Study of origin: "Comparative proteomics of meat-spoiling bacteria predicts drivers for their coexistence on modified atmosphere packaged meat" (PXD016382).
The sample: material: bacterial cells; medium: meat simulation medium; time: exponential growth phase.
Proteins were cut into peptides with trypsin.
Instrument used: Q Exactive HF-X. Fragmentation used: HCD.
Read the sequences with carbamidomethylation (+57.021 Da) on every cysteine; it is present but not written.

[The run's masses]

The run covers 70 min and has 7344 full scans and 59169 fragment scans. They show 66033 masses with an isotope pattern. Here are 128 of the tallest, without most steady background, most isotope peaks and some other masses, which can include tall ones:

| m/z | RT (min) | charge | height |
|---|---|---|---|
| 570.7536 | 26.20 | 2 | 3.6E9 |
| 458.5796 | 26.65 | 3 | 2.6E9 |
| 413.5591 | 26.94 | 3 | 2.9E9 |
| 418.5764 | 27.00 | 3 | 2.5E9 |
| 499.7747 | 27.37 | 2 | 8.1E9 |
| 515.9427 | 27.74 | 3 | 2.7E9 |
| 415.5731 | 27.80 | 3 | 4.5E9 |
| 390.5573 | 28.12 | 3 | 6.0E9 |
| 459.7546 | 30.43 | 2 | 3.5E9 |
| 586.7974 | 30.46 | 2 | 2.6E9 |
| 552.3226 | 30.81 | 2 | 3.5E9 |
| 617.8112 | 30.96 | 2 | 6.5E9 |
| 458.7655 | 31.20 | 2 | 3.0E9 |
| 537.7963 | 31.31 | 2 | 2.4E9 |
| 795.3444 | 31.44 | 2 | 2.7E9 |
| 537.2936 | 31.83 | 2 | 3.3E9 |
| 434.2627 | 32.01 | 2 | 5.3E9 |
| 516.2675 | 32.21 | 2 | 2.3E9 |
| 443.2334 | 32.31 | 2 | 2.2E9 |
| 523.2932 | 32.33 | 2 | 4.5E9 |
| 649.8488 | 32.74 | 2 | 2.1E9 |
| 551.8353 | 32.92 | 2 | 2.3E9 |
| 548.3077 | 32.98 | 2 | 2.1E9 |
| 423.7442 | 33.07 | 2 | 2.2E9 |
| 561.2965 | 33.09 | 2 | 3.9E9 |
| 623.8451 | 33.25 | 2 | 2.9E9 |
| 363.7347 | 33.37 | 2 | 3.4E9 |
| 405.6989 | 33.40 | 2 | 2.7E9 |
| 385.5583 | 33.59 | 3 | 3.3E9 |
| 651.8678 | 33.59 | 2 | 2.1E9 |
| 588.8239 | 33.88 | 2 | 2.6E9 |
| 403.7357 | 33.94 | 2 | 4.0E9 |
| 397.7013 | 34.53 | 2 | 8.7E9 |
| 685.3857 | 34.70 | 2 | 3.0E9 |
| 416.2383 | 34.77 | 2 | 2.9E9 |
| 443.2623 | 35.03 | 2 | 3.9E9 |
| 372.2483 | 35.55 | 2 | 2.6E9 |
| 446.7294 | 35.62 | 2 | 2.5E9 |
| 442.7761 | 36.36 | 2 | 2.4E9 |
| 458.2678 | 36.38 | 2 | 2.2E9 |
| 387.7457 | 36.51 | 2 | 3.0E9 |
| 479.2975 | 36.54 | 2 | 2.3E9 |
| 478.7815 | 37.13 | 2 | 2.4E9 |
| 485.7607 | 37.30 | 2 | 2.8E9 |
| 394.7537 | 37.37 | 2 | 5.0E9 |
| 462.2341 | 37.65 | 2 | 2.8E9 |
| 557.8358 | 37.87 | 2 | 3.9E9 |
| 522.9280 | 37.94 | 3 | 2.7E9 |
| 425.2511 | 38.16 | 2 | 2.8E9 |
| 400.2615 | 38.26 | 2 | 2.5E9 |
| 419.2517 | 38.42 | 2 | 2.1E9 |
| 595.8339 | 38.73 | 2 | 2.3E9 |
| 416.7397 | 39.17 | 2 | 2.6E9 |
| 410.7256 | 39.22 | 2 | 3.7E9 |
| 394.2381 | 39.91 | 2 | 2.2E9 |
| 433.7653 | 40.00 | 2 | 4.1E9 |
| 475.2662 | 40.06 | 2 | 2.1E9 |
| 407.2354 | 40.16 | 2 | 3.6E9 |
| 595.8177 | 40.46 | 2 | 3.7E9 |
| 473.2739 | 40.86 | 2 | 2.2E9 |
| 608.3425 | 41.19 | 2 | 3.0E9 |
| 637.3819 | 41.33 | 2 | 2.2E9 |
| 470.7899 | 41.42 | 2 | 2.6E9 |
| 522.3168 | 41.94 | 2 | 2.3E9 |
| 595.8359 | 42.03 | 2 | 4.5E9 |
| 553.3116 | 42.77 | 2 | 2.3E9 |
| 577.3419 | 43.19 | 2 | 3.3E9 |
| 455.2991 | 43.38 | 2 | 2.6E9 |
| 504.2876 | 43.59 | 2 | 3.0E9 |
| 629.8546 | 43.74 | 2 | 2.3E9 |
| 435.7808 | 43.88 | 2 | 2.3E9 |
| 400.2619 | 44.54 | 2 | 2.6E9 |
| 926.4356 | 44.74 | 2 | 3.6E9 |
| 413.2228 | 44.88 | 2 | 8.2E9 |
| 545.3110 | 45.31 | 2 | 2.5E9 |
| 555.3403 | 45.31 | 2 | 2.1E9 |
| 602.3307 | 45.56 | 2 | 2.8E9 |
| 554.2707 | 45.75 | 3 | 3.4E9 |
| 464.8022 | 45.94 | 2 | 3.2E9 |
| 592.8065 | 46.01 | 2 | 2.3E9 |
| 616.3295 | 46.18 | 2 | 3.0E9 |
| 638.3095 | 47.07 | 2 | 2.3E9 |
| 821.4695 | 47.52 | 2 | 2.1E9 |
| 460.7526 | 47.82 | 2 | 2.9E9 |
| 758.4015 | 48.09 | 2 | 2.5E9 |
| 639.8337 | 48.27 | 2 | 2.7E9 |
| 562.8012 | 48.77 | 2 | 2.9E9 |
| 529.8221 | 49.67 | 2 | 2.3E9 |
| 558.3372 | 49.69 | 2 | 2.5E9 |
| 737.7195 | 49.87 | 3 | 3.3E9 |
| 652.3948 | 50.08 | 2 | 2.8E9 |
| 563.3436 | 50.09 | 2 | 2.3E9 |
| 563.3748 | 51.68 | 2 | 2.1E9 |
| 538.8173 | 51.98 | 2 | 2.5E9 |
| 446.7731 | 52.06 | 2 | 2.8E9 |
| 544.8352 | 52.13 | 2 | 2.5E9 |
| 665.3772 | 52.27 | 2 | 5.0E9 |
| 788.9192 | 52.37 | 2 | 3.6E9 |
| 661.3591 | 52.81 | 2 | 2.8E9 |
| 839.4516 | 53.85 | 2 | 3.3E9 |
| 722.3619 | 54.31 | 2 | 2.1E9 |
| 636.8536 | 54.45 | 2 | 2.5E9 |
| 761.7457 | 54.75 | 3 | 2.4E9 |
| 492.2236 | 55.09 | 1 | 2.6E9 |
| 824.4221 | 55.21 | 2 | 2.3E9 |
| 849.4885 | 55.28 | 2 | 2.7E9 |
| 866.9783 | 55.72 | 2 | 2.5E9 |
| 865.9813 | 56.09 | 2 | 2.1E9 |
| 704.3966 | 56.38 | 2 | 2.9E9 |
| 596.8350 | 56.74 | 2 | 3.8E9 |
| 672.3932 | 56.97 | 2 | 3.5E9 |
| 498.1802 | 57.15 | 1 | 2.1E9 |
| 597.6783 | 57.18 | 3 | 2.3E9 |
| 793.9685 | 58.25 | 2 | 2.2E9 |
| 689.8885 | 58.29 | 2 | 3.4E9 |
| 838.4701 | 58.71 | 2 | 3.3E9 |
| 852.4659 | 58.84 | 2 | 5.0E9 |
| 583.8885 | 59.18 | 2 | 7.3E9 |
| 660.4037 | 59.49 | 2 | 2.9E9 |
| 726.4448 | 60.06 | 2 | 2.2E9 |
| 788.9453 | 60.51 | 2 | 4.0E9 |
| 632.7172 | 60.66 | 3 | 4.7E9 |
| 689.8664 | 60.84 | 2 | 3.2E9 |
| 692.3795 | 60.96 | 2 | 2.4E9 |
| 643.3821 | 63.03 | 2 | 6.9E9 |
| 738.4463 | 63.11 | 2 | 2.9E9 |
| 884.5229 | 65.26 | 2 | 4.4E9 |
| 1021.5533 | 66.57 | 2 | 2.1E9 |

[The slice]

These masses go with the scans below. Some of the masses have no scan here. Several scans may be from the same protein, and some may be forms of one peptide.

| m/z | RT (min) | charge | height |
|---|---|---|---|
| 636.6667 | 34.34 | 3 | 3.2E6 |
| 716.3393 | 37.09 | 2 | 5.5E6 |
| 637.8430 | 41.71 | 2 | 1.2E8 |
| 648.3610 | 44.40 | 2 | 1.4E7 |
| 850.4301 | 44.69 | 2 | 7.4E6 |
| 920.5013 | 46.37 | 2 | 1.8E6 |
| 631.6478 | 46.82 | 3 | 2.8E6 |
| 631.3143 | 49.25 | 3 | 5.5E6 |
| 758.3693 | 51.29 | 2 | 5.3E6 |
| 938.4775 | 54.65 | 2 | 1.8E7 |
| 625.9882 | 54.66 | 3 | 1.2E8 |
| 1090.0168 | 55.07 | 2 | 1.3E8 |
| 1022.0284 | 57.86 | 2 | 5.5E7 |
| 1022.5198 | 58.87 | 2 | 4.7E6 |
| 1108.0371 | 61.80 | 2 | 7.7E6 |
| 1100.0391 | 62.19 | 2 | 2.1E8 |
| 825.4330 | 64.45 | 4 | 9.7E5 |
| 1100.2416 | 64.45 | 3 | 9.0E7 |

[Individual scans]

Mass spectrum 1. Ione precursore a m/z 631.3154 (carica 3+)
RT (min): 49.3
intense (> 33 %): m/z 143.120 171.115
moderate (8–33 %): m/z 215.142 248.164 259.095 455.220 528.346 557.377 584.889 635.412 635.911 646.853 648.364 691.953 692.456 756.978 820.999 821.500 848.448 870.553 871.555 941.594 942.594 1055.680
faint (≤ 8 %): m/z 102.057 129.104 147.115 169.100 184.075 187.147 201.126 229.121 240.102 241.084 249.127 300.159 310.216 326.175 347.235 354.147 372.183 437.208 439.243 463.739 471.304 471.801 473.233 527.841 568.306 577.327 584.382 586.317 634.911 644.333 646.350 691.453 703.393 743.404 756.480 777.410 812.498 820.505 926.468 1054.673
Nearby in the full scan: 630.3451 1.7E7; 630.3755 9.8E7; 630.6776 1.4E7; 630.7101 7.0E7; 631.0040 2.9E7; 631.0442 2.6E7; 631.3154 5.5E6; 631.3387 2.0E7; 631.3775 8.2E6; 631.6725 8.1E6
What each peak is:
| m/z | ion |
|---|---|
| 926.468 | y_9-17 |
| 102.057 | a_1 |
| 249.127 | a_2 |
Assignment: EFAMATALNGM[+15.9949]SLHGGLR 35%; else EFAM[+15.9949]ATALNGMSLHGGLR 25%; else something unlisted 40%
These differ only in where the modification sits.
Protein: Transketolase (tkt, A0A1D2K664), if the peptide is right

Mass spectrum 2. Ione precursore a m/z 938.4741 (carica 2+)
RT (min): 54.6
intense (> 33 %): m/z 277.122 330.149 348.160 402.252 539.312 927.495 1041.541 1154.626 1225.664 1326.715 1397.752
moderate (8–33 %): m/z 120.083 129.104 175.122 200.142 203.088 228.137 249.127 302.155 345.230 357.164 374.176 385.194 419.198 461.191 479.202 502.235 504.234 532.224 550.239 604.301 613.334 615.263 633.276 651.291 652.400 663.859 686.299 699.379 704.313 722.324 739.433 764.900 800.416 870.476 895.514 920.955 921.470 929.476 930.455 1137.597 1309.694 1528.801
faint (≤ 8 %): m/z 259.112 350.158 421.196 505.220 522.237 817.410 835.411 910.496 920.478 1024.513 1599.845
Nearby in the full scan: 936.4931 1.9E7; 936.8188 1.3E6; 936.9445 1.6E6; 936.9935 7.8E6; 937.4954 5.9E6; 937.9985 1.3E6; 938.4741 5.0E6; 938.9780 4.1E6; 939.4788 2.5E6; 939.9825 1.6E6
What each peak is:
| m/z | ion |
|---|---|
| 175.122 | y_1 +R |
| 345.230 | y_3 +GL |
| 402.252 | y_4 +G |
| 539.312 | y_5 +H |
| 652.400 | y_6 +L |
| 739.433 | y_7 +S |
| 870.476 | y_8 +M |
| 927.495 | y_9 +G |
| 1041.541 | y_10 +N |
| 1154.626 | y_11 +L |
| 1225.664 | y_12 +A |
| 613.334 | y_12(2+) |
| 1326.715 | y_13 +T |
| 663.859 | y_13(2+) |
| 1397.752 | y_14 +A |
| 699.379 | y_14(2+) |
| 1528.801 | y_15 +M |
| 764.900 | y_15(2+) |
| 1599.845 | y_16 +A |
| 800.416 | y_16(2+) |
| 277.122 | b_2 +EF |
| 348.160 | b_3 +A |
| 479.202 | b_4 +M |
| 550.239 | b_5 +A |
| 651.291 | b_6 +T |
| 722.324 | b_7 +A |
| 835.411 | b_8 +L |
| 1024.513 | y_10-17 |
| 1137.597 | y_11-17 |
| 1309.694 | y_13-17 |
| 259.112 | b_2-18 |
| 330.149 | b_3-18 |
| 461.191 | b_4-18 |
| 532.224 | b_5-18 |
| 633.276 | b_6-18 |
| 704.313 | b_7-18 |
| 817.410 | b_8-18 |
| 249.127 | a_2 |
| 929.476 | p-18(2+) |
| 200.142 | int(LN-28) |
| 203.088 | int(AM) |
| 228.137 | int(LN) |
| 350.158 | int(FAM) |
| 421.196 | int(FAMA) |
| 120.083 | F immonium |
Assignment: EFAMATALNGMSLHGGLR 99%
Protein: Transketolase (tkt, A0A1D2K664)

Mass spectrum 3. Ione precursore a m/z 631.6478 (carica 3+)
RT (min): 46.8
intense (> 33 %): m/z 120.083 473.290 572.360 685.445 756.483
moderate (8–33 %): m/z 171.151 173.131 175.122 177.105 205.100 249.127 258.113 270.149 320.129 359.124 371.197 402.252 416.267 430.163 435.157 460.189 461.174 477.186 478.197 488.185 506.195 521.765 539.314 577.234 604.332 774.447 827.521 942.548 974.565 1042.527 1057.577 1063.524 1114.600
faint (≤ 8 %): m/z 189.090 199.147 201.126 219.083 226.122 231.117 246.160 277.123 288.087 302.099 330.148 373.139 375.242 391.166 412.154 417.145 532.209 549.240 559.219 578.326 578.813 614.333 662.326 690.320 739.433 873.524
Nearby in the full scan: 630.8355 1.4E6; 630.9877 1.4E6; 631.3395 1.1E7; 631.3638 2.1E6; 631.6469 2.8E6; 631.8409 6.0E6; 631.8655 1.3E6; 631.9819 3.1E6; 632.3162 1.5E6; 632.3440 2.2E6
Compared with scan 2, this peptide measures about 16.99 Da heavier. Shared peaks include that scan's b_2, y_1, y_4, y_5 and y_7.
What each peak is:
| m/z | ion |
|---|---|
| 175.122 | y_1 +R |
| 402.252 | y_4 +GGL |
| 539.314 | y_5 +H |
| 739.433 | y_7 +SL |
| 1042.527 | y_10 +N[+0.9840]GM |
| 521.765 | y_10(2+) |
| 277.123 | b_2 +EF |
| 330.148 | b_3-18 |
| 477.186 | b_4-18 |
| 249.127 | a_2 |
| 120.083 | F immonium |
Assignment: EFAM[+15.9949]ATALN[+0.9840]GMSLHGGLR 75%; else something unlisted 25%
Protein: Transketolase (tkt, A0A1D2K664), if the peptide is right

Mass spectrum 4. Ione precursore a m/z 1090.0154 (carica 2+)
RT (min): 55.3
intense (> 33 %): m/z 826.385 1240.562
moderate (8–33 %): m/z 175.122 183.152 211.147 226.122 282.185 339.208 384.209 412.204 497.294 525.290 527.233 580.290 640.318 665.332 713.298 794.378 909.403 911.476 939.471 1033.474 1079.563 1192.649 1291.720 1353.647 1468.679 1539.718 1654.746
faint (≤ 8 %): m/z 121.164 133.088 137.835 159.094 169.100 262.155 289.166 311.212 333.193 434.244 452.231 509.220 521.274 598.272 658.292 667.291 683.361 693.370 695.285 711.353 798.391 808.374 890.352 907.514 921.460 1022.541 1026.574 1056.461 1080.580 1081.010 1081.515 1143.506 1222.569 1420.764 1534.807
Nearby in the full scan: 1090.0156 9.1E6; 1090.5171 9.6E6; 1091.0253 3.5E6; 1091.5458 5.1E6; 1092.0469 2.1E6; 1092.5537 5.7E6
What each peak is:
| m/z | ion |
|---|---|
| 175.122 | y_1 +R |
| 262.155 | y_2 +S |
| 333.193 | y_3 +A |
| 434.244 | y_4 +T |
| 521.274 | y_5 +S |
| 665.332 | y_7 +GS |
| 794.378 | y_8 +E |
| 909.403 | y_9 +D |
| 1143.506 | y_11 +SF |
| 1240.562 | y_12 +P |
| 1353.647 | y_13 +L |
| 1468.679 | y_14 +D |
| 1539.718 | y_15 +A |
| 1654.746 | y_16 +D |
| 1033.474 | y_20(2+) |
| 211.147 | b_2 +LP |
| 282.185 | b_3 +A |
| 339.208 | b_4 +G |
| 525.290 | b_5 +W |
| 640.318 | b_6 +D |
| 711.353 | b_7 +A |
| 826.385 | b_8 +D |
| 939.471 | b_9 +L |
| 808.374 | b_8-18 |
| 921.460 | b_9-18 |
| 183.152 | a_2 |
| 311.212 | a_4 |
| 497.294 | a_5 |
| 683.361 | a_7 |
| 798.391 | a_8 |
| 911.476 | a_9 |
| 1081.010 | p-18(2+) |
| 169.100 | int(PA) |
| 226.122 | int(PAG) |
| 412.204 | int(PAGW) |
| 527.233 | int(PAGWD) |
| 598.272 | int(PAGWDA) |
| 159.094 | W immonium |
| 1081.515 | p-18(2+) 13C |
Assignment: LPAGWDADLPSFDEGSSTASR 99%
Protein: Transketolase (tkt, A0A1D2K664)

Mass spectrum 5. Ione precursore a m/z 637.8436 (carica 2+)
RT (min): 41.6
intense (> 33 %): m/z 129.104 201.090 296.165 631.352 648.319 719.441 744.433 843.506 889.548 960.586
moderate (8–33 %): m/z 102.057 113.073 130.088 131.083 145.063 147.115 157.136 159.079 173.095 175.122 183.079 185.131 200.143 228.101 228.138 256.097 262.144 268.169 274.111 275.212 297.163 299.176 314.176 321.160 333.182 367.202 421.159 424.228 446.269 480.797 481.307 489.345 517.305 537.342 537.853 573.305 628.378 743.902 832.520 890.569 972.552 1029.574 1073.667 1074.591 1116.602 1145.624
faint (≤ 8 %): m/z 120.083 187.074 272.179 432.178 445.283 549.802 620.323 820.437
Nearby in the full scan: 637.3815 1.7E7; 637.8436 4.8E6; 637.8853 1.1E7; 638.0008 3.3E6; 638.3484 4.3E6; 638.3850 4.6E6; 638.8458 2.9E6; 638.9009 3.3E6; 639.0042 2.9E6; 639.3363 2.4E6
What each peak is:
| m/z | ion |
|---|---|
| 147.115 | y_1 +K |
| 262.144 | y_2 +D |
| 333.182 | y_3 +A |
| 446.269 | y_4 +I |
| 517.305 | y_5 +A |
| 631.352 | y_6 +N |
| 744.433 | y_7 +I |
| 843.506 | y_8 +V |
| 972.552 | y_9 +E |
| 1029.574 | y_10 +G |
| 1116.602 | y_11 +S |
| 159.079 | b_2 +AS |
| 432.178 | b_5 +SGE |
| 129.104 | y_1-18 |
| 130.088 | y_1-17 |
| 549.802 | y_11-18(2+) |
| 228.101 | b_3-18 |
| 131.083 | a_2 |
| 299.176 | int(INA) |
| 102.057 | E immonium |
Assignment: ASSGEVINAIADK 99%
Protein: Transketolase (tkt, A0A1D2K664)
Likely co-fragmented peptide: EAIAGLTETLKK, 2+, precursor 637.38. Ions: b_2 201.090, y_2 275.212, b_3 314.176, y_4 489.345, y_6 719.441, y_7 832.520, y_8 889.548, y_9 960.586, y_10 1073.667

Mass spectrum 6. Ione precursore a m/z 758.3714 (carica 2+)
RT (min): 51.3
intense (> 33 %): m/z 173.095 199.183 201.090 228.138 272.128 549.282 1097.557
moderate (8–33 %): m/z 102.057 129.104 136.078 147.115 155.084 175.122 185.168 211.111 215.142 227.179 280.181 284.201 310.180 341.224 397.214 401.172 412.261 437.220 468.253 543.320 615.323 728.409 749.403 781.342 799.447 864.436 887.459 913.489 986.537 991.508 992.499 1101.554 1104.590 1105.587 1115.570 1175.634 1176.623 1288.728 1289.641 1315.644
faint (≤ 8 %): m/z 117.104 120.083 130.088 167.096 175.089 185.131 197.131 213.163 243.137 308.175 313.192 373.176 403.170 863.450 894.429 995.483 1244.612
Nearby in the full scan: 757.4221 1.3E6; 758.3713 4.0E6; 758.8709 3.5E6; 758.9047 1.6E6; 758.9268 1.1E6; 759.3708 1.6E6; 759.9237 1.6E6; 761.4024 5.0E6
What each peak is:
| m/z | ion |
|---|---|
| 147.115 | y_1 +K |
| 310.180 | y_2 +Y |
| 397.214 | y_3 +S |
| 468.253 | y_4 +A |
| 615.323 | y_5 +F |
| 728.409 | y_6 +L |
| 799.447 | y_7 +A |
| 913.489 | y_8 +N |
| 1115.570 | y_9 +W[+15.9949] |
| 1244.612 | y_10 +E |
| 1315.644 | y_11 +A |
| 201.090 | b_2 +AE |
| 272.128 | b_3 +A |
| 401.172 | b_4 +E |
| 129.104 | y_1-18 |
| 130.088 | y_1-17 |
| 1097.557 | y_9-18 |
| 549.282 | y_9-18(2+) |
| 173.095 | a_2 |
| 373.176 | a_4 |
| 185.131 | int(AL) |
| 403.170 | int(AEW[+15.9949]) |
| 102.057 | E immonium |
| 120.083 | F immonium |
| 136.078 | Y immonium |
Assignment: AEAEW[+15.9949]NALFASYK 90%
Protein: Transketolase (tkt, A0A1D2K664)

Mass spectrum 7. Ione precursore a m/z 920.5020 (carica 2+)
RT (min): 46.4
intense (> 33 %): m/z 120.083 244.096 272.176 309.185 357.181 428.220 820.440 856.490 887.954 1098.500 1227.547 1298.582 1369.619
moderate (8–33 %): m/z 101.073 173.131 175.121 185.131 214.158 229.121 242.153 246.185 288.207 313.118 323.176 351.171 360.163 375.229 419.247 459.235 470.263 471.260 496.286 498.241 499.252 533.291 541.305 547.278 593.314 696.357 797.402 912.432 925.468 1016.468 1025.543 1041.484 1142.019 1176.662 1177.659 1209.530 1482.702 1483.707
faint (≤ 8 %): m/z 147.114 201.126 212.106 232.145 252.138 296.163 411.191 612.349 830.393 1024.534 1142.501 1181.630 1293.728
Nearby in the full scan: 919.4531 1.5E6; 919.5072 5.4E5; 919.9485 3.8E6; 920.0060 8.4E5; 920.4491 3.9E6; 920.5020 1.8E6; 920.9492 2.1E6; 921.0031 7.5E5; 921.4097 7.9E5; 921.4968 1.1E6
What each peak is:
| m/z | ion |
|---|---|
| 147.114 | y_1 +K |
| 246.185 | y_2 +V |
| 375.229 | y_3 +E |
| 547.278 | y_5 +GN[+0.9840] |
| 830.393 | y_8 +PAD |
| 820.440 | y_15(2+) |
| 201.126 | b_2 +SI |
| 1293.728 | b_12 |
| 1181.630 | y_11-17 |
| 173.131 | a_2 |
Assignment: SIPNMVVIRPADGN[+0.9840]EVK 25%; else something unlisted 75%
Protein: Transketolase (tkt, A0A1D2K664), if the peptide is right

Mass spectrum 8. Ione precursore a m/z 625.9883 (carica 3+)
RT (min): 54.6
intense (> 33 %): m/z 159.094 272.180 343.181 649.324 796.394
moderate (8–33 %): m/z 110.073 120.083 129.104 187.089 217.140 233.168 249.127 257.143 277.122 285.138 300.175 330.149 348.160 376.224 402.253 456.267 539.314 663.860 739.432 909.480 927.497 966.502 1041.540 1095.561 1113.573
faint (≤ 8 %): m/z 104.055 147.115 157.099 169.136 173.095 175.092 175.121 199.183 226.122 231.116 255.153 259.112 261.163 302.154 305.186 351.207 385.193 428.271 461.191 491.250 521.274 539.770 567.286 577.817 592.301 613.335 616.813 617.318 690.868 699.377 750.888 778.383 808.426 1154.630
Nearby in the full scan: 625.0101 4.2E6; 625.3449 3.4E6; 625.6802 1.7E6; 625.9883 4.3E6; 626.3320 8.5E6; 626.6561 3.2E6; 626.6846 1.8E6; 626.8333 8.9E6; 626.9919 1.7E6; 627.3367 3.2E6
The same neutral mass as scan 2, in a different charge state and at about the same time. Shared peaks include that scan's y_5, y_7, y_9, y_10, y_11, y_12(2+), y_13(2+) and y_14(2+).
What each peak is:
| m/z | ion |
|---|---|
| 175.121 | y_1 +R |
| 402.253 | y_4 +GGL |
| 539.314 | y_5 +H |
| 739.432 | y_7 +SL |
| 927.497 | y_9 +GM |
| 1041.540 | y_10 +N |
| 521.274 | y_10(2+) |
| 1154.630 | y_11 +L |
| 577.817 | y_11(2+) |
| 613.335 | y_12(2+) +A |
| 663.860 | y_13(2+) +T |
| 699.377 | y_14(2+) +A |
| 277.122 | b_2 +EF |
| 348.160 | b_3 +A |
| 909.480 | y_9-18 |
| 690.868 | y_14-17(2+) |
| 259.112 | b_2-18 |
| 330.149 | b_3-18 |
| 461.191 | b_4-18 |
| 249.127 | a_2 |
| 104.055 | M immonium |
| 110.073 | H immonium |
| 120.083 | F immonium |
Assignment: EFAMATALNGMSLHGGLR 99%
Protein: Transketolase (tkt, A0A1D2K664)
Likely co-fragmented peptide: GVWIFGTDASAK, 2+, precursor 626.33. Ions: y_1 147.115, b_2 157.099, y_3 305.186, b_3 343.181, y_4 376.224, b_4 456.267, y_5 491.250, y_6 592.301, y_7 649.324, y_8 796.394, y_10 1095.561

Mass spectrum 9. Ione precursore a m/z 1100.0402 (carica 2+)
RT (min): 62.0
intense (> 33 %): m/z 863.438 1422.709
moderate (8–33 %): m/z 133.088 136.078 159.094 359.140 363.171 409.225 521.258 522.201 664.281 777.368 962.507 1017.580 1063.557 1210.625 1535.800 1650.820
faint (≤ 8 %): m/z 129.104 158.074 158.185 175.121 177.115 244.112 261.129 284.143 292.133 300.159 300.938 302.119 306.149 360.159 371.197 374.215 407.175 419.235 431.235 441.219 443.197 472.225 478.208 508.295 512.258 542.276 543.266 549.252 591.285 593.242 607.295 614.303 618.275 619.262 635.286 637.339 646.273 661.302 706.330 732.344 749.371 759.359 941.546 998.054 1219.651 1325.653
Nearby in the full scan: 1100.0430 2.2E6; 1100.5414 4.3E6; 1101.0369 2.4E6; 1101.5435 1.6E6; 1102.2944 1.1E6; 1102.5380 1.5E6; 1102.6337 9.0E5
What each peak is:
| m/z | ion |
|---|---|
| 175.121 | y_1 +R |
| 409.225 | y_3 +YA |
| 508.295 | y_4 +V |
| 637.339 | y_5 +E |
| 863.438 | y_7 +PE |
| 962.507 | y_8 +V |
| 1063.557 | y_9 +T |
| 1210.625 | y_10 +F |
| 1325.653 | y_11 +D |
| 1422.709 | y_12 +P |
| 1535.800 | y_13 +L |
| 1650.820 | y_14 +D |
| 306.149 | b_3 +AAY |
| 363.171 | b_4 +G |
| 549.252 | b_5 +W |
| 664.281 | b_6 +D |
| 777.368 | b_7 +L |
| 646.273 | b_6-18 |
| 759.359 | b_7-18 |
| 521.258 | a_5 |
| 749.371 | a_7 |
| 244.112 | int(GW) |
| 292.133 | int(AYG) |
| 302.119 | int(WD) |
| 359.140 | int(GWD) |
| 360.159 | int(PDF) |
| 407.175 | int(YGW) |
| 472.225 | int(GWDL) |
| 512.258 | int(WDLP) |
| 522.201 | int(YGWD) |
| 136.078 | Y immonium |
| 159.094 | W immonium |
Assignment: AAYGWDLPDFTVPEEVYAR 99%
Protein: Transketolase (tkt, A0A1D2K664)

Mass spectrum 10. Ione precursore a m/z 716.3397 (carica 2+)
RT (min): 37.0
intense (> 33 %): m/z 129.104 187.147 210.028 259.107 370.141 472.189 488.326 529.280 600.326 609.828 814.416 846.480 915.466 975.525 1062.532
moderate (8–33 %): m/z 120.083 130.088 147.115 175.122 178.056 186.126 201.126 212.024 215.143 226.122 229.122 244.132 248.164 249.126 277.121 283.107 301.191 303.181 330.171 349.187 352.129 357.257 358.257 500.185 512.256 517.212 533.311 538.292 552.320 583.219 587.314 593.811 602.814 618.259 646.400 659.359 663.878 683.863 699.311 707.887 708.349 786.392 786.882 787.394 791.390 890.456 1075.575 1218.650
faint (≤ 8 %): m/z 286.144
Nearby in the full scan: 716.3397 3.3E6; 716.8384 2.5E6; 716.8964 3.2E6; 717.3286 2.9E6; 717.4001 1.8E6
What each peak is:
| m/z | ion |
|---|---|
| 175.122 | y_1 +R |
| 303.181 | y_2 +Q |
| 529.280 | y_4 +PE |
| 814.416 | y_7 +VDA |
| 915.466 | y_8 +T |
| 1062.532 | y_9 +F |
| 370.141 | b_4 |
| 517.212 | b_5 +F |
| 618.259 | b_6 +T |
| 512.256 | y_4-17 |
| 352.129 | b_4-18 |
| 500.185 | b_5-17 |
| 283.107 | int(D[-18.0106]GQ) |
| 286.144 | int(VDA) |
| 120.083 | F immonium |
Assignment: SD[-18.0106]GQFTVDAPEQR 50%; else S[-18.0106]DGQFTVDAPEQR 40%
These differ only in where the modification sits.
Protein: Transketolase (tkt, A0A1D2K664)

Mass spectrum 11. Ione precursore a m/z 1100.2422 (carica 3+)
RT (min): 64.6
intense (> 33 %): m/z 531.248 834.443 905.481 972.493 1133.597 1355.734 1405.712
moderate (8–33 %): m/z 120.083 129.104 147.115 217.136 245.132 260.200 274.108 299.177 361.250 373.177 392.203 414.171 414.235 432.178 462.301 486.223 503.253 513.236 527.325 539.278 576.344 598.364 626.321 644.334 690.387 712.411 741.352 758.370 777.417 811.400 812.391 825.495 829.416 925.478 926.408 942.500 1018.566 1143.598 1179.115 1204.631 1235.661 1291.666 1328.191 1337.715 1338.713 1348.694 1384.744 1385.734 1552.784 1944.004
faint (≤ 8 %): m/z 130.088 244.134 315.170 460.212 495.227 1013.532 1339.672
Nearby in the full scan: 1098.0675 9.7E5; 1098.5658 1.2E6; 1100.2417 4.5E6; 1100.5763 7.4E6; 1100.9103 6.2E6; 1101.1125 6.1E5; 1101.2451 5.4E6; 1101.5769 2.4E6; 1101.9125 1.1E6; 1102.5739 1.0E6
What each peak is:
| m/z | ion |
|---|---|
| 147.115 | y_1 +K |
| 260.200 | y_2 +I |
| 361.250 | y_3 +T |
| 462.301 | y_4 +T |
| 576.344 | y_5 +N |
| 690.387 | y_6 +N |
| 777.417 | y_7 +S |
| 834.443 | y_8 +G |
| 905.481 | y_9 +A |
| 1018.566 | y_10 +L |
| 1133.597 | y_11 +D |
| 1204.631 | y_12 +A |
| 1291.666 | y_13 +S |
| 1348.694 | y_14 +G |
| 1405.712 | y_15 +G |
| 1552.784 | y_16 +F |
| 972.493 | y_19(2+) +PFF |
| 1143.598 | y_22(2+) +DKV |
| 1179.115 | y_23(2+) +A |
| 1235.661 | y_24(2+) +I |
| 1328.191 | y_26(2+) +NA |
| 1384.744 | y_27(2+) +I |
| 432.178 | b_5 |
| 531.248 | b_6 +V |
| 644.334 | b_7 +I |
| 829.416 | b_9 +NA |
| 942.500 | b_10 +I |
| 1013.532 | b_11 +A |
| 1355.734 | b_14 +DKV |
| 129.104 | y_1-18 |
| 130.088 | y_1-17 |
| 414.171 | b_5-18 |
| 513.236 | b_6-18 |
| 626.321 | b_7-18 |
| 741.352 | b_8-17 |
| 811.400 | b_9-18 |
| 812.391 | b_9-17 |
| 925.478 | b_10-17 |
| 1337.715 | b_14-18 |
| 1338.713 | b_14-17 |
| 503.253 | a_6 |
| 217.136 | int(PF-28) |
| 244.134 | int(DK) |
| 245.132 | int(PF) |
| 274.108 | int(SGE) |
| 299.177 | int(INA) |
| 315.170 | int(ADK) |
| 373.177 | int(SGEV) |
| 392.203 | int(PFF) |
| 120.083 | F immonium |
Assignment: ASSGEVINAIADKVPFFFGGSADLAGSNNTTIK 99%
Protein: Transketolase (tkt, A0A1D2K664)

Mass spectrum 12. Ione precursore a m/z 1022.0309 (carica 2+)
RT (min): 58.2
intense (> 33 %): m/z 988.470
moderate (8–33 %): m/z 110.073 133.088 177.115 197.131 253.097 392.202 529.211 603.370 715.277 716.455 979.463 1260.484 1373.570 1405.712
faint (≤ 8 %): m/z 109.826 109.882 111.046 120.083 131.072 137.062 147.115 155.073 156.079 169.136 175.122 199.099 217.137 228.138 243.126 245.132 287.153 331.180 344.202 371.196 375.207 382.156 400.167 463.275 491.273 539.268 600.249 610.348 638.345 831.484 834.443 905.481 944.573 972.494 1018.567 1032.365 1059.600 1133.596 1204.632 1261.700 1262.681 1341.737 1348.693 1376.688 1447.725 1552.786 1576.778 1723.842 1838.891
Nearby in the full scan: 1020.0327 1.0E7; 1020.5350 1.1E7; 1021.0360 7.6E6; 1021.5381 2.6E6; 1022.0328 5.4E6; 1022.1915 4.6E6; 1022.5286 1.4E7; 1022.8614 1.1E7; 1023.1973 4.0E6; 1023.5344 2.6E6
Compared with scan 11, this peptide measures about 1255.66 Da lighter. Shared peaks include scan 11's y_9, y_10, y_11, y_12, y_14, y_15, y_16 and y_19(2+).
What each peak is:
| m/z | ion |
|---|---|
| 147.115 | y_1 +K |
| 834.443 | y_8 |
| 905.481 | y_9 +A |
| 1018.567 | y_10 +L |
| 1133.596 | y_11 +D |
| 1204.632 | y_12 +A |
| 1348.693 | y_14 +GS |
| 1405.712 | y_15 +G |
| 1552.786 | y_16 +F |
| 972.494 | y_19(2+) +PFF |
| 197.131 | b_2 +VP |
| 344.202 | b_3 +F |
| 491.273 | b_4 +F |
| 638.345 | b_5 +F |
| 169.136 | a_2 |
| 463.275 | a_4 |
| 610.348 | a_5 |
| 120.083 | F immonium |
Assignment: VPFFFGGSADLAGSNNTTIK 99%
Protein: Transketolase (tkt, A0A1D2K664)

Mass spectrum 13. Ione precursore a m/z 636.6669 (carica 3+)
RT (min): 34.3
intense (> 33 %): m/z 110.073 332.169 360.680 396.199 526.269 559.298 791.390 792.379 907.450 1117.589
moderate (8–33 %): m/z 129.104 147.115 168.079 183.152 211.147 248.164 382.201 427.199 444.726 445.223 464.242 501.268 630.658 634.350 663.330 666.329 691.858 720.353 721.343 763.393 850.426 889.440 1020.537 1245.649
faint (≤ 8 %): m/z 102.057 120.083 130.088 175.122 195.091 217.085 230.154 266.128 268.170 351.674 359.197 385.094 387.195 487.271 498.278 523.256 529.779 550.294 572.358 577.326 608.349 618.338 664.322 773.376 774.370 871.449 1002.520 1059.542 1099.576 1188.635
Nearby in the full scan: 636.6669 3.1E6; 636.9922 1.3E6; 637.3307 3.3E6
What each peak is:
| m/z | ion |
|---|---|
| 147.115 | y_1 +K |
| 248.164 | y_2 +T |
| 464.242 | y_4 +SE |
| 577.326 | y_5 +I |
| 634.350 | y_6 +G |
| 763.393 | y_7 +E |
| 382.201 | y_7(2+) |
| 850.426 | y_8 +S |
| 907.450 | y_9 +G |
| 1020.537 | y_10 +L |
| 1117.589 | y_11 +P |
| 559.298 | y_11(2+) |
| 1188.635 | y_12 +A |
| 1245.649 | y_13 +G |
| 691.858 | y_14(2+) +H |
| 427.199 | b_5 |
| 526.269 | b_6 +V |
| 663.330 | b_7 +H |
| 332.169 | b_7(2+) |
| 720.353 | b_8 +G |
| 360.680 | b_8(2+) |
| 791.390 | b_9 +A |
| 396.199 | b_9(2+) |
| 444.726 | b_10(2+) +P |
| 501.268 | b_11(2+) +L |
| 529.779 | b_12(2+) +G |
| 666.329 | b_15(2+) +SEG |
| 129.104 | y_1-18 |
| 130.088 | y_1-17 |
| 230.154 | y_2-18 |
| 359.197 | y_3-18 |
| 889.440 | y_9-18 |
| 445.223 | y_9-18(2+) |
| 1002.520 | y_10-18 |
| 1099.576 | y_11-18 |
| 550.294 | y_11-18(2+) |
| 168.079 | b_2-18 |
| 351.674 | b_8-18(2+) |
| 773.376 | b_9-18 |
| 774.370 | b_9-17 |
| 387.195 | b_9-18(2+) |
| 498.278 | a_6 |
| 630.658 | p-18(3+) |
| 183.152 | int(PL-28) |
| 195.091 | int(HG) |
| 211.147 | int(PL) |
| 217.085 | int(SE) |
| 266.128 | int(HGA) |
| 268.170 | int(PLG) |
| 102.057 | E immonium |
| 110.073 | H immonium |
Assignment: QGT[-18.0106]SAVHGAPLGSEGISETK 45%; else QGTS[-18.0106]AVHGAPLGSEGISETK 40%; else something unlisted 15%
These differ only in where the modification sits.
Protein: Transketolase (tkt, A0A1D2K664)

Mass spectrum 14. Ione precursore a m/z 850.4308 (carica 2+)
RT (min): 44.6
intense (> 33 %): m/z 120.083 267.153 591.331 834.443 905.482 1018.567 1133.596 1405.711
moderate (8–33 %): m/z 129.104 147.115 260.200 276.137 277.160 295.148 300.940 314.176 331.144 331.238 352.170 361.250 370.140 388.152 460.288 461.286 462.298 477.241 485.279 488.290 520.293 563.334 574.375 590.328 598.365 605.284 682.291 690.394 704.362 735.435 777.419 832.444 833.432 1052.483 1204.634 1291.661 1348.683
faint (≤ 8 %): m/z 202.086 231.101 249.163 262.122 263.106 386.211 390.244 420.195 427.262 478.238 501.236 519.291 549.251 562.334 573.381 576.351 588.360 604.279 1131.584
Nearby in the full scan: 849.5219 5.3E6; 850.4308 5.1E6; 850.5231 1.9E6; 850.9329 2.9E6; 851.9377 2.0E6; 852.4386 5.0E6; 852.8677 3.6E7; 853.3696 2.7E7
Relative to scan 12, this peptide measures about 343.20 Da lighter. Recurring here: scan 12's y_1, y_8, y_9, y_10, y_11, y_12, y_14 and y_15. Moved by the same mass: that scan's b_5 to 295.148 (b_2 here).
What each peak is:
| m/z | ion |
|---|---|
| 147.115 | y_1 +K |
| 260.200 | y_2 +I |
| 361.250 | y_3 +T |
| 462.298 | y_4 +T |
| 690.394 | y_6 +NN |
| 777.419 | y_7 +S |
| 834.443 | y_8 +G |
| 905.482 | y_9 +A |
| 1018.567 | y_10 +L |
| 1133.596 | y_11 +D |
| 1204.634 | y_12 +A |
| 1291.661 | y_13 +S |
| 1348.683 | y_14 +G |
| 1405.711 | y_15 +G |
| 295.148 | b_2 +FF |
| 352.170 | b_3 +G |
| 682.291 | b_7 |
| 129.104 | y_1-18 |
| 549.251 | b_6-18 |
| 267.153 | a_2 |
| 202.086 | int(SN) |
| 262.122 | int(FGG) |
| 120.083 | F immonium |
Assignment: FFGGSADLAGSNNTTIK 99%
Protein: Transketolase (tkt, A0A1D2K664)

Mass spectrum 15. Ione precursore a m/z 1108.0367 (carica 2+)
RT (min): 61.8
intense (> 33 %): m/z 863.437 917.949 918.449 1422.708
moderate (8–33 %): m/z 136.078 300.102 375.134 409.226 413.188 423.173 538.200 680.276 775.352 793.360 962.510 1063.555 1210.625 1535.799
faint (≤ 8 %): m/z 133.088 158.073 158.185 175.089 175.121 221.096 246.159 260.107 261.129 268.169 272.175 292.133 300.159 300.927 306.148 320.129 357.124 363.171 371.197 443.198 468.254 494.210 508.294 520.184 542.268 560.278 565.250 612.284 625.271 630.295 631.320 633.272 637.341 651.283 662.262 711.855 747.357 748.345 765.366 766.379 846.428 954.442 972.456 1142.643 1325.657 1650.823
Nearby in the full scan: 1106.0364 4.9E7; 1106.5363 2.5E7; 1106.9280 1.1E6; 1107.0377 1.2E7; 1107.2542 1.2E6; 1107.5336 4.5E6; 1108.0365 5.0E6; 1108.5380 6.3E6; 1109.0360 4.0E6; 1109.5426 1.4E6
Compared with scan 9, this peptide measures about 15.99 Da heavier. Shared peaks include that scan's y_7, y_8, y_9, y_10, y_11, y_12, y_13 and y_14. Shifted by that mass: that scan's b_5 to 565.250, b_6 to 680.276, b_7 to 793.360.
What each peak is:
| m/z | ion |
|---|---|
| 175.121 | y_1 +R |
| 246.159 | y_2 +A |
| 409.226 | y_3 +Y |
| 508.294 | y_4 +V |
| 637.341 | y_5 +E |
| 766.379 | y_6 +E |
| 863.437 | y_7 +P |
| 962.510 | y_8 +V |
| 1063.555 | y_9 +T |
| 1210.625 | y_10 +F |
| 1325.657 | y_11 +D |
| 1422.708 | y_12 +P |
| 711.855 | y_12(2+) |
| 1535.799 | y_13 +L |
| 1650.823 | y_14 +D |
| 306.148 | b_3 +AAY |
| 363.171 | b_4 +G |
| 565.250 | b_5 +W[+15.9949] |
| 680.276 | b_6 +D |
| 793.360 | b_7 +L |
| 917.949 | y_15-18(2+) |
| 662.262 | b_6-18 |
| 775.352 | b_7-18 |
| 765.366 | a_7 |
| 221.096 | int(YG) |
| 260.107 | int(GW[+15.9949]) |
| 292.133 | int(AYG) |
| 375.134 | int(GW[+15.9949]D) |
| 423.173 | int(YGW[+15.9949]) |
| 494.210 | int(AYGW[+15.9949]) |
| 538.200 | int(YGW[+15.9949]D) |
| 560.278 | int(PDFTV) |
| 136.078 | Y immonium |
| 918.449 | y_15-18(2+) 13C |
Assignment: AAYGW[+15.9949]DLPDFTVPEEVYAR 90%
Protein: Transketolase (tkt, A0A1D2K664)

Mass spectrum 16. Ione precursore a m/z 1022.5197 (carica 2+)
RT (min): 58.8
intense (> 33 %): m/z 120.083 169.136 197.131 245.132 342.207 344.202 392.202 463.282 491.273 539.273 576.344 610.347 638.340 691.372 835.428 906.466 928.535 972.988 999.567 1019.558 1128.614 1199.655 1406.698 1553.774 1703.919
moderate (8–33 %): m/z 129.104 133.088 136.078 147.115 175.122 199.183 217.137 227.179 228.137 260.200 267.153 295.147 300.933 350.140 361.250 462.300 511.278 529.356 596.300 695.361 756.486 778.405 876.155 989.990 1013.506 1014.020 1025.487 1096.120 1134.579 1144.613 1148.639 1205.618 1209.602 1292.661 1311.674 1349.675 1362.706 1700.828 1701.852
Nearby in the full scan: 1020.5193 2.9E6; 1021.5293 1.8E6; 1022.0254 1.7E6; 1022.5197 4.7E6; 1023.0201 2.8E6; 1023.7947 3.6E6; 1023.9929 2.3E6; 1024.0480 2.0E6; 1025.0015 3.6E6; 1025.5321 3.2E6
Compared with scan 12, the neutral mass is about 0.98 Da heavier. The peaks in common include scan 12's b_2, b_3, b_4, b_5 and y_1. Shifted by that mass: that scan's y_8 to 835.428, y_9 to 906.466, y_10 to 1019.558, y_11 to 1134.579, y_12 to 1205.618.
What each peak is:
| m/z | ion |
|---|---|
| 147.115 | y_1 +K |
| 260.200 | y_2 +I |
| 361.250 | y_3 +T |
| 462.300 | y_4 +T |
| 576.344 | y_5 +N |
| 691.372 | y_6 +N[+0.9840] |
| 778.405 | y_7 +S |
| 835.428 | y_8 +G |
| 906.466 | y_9 +A |
| 1019.558 | y_10 +L |
| 1134.579 | y_11 +D |
| 1205.618 | y_12 +A |
| 1292.661 | y_13 +S |
| 1349.675 | y_14 +G |
| 1406.698 | y_15 +G |
| 1553.774 | y_16 +F |
| 1700.828 | y_17 +F |
| 972.988 | y_19(2+) +PF |
| 197.131 | b_2 +VP |
| 344.202 | b_3 +F |
| 491.273 | b_4 +F |
| 638.340 | b_5 +F |
| 695.361 | b_6 +G |
| 1025.487 | b_10 |
| 1209.602 | b_12 +LA |
| 129.104 | y_1-18 |
| 169.136 | a_2 |
| 610.347 | a_5 |
| 1013.506 | p-18(2+) |
| 217.137 | int(PF-28) |
| 245.132 | int(PF) |
| 267.153 | int(FF-28) |
| 295.147 | int(FF) |
| 392.202 | int(PFF) |
| 539.273 | int(PFFF) |
| 596.300 | int(PFFFG) |
| 120.083 | F immonium |
Assignment: VPFFFGGSADLAGSN[+0.9840]NTTIK 95%
Protein: Transketolase (tkt, A0A1D2K664)

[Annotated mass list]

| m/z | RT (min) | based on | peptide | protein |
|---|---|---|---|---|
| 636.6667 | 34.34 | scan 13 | QGT[-18.0106]SAVHGAPLGSEGISETK (site uncertain) | tkt |
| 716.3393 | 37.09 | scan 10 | SD[-18.0106]GQFTVDAPEQR (site uncertain) | tkt |
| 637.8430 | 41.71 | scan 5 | ASSGEVINAIADK | tkt |
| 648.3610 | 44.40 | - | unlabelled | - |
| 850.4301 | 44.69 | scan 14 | FFGGSADLAGSNNTTIK | tkt |
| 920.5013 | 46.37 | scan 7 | SIPNMVVIRPADGN[+0.9840]EVK (only a guess) | tkt, if the peptide is right |
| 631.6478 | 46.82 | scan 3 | EFAM[+15.9949]ATALN[+0.9840]GMSLHGGLR (uncertain) | tkt, if the peptide is right |
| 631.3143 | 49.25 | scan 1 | EFAMATALNGM[+15.9949]SLHGGLR (only a guess) | tkt, if the peptide is right |
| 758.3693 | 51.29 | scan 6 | AEAEW[+15.9949]NALFASYK | tkt |
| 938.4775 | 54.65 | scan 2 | EFAMATALNGMSLHGGLR | tkt |
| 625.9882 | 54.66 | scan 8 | EFAMATALNGMSLHGGLR | tkt |
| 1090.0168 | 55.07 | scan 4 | LPAGWDADLPSFDEGSSTASR | tkt |
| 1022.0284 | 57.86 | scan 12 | VPFFFGGSADLAGSNNTTIK | tkt |
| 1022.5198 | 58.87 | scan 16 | VPFFFGGSADLAGSN[+0.9840]NTTIK | tkt |
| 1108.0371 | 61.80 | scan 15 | AAYGW[+15.9949]DLPDFTVPEEVYAR | tkt |
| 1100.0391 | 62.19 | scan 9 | AAYGWDLPDFTVPEEVYAR | tkt |
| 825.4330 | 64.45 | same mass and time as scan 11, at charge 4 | ASSGEVINAIADKVPFFFGGSADLAGSNNTTIK | tkt |
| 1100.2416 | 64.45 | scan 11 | ASSGEVINAIADKVPFFFGGSADLAGSNNTTIK | tkt |

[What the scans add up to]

- Scans 2, 4, 5, 6, 8, 9, 10, 11, 12, 13, 14, 15 and 16: 10 peptides of Transketolase (tkt, A0A1D2K664). These scans cover residues 256-294, 306-318, 336-402 and 410-427 of its 663 residues. Scans 1, 3 and 7 may belong here too.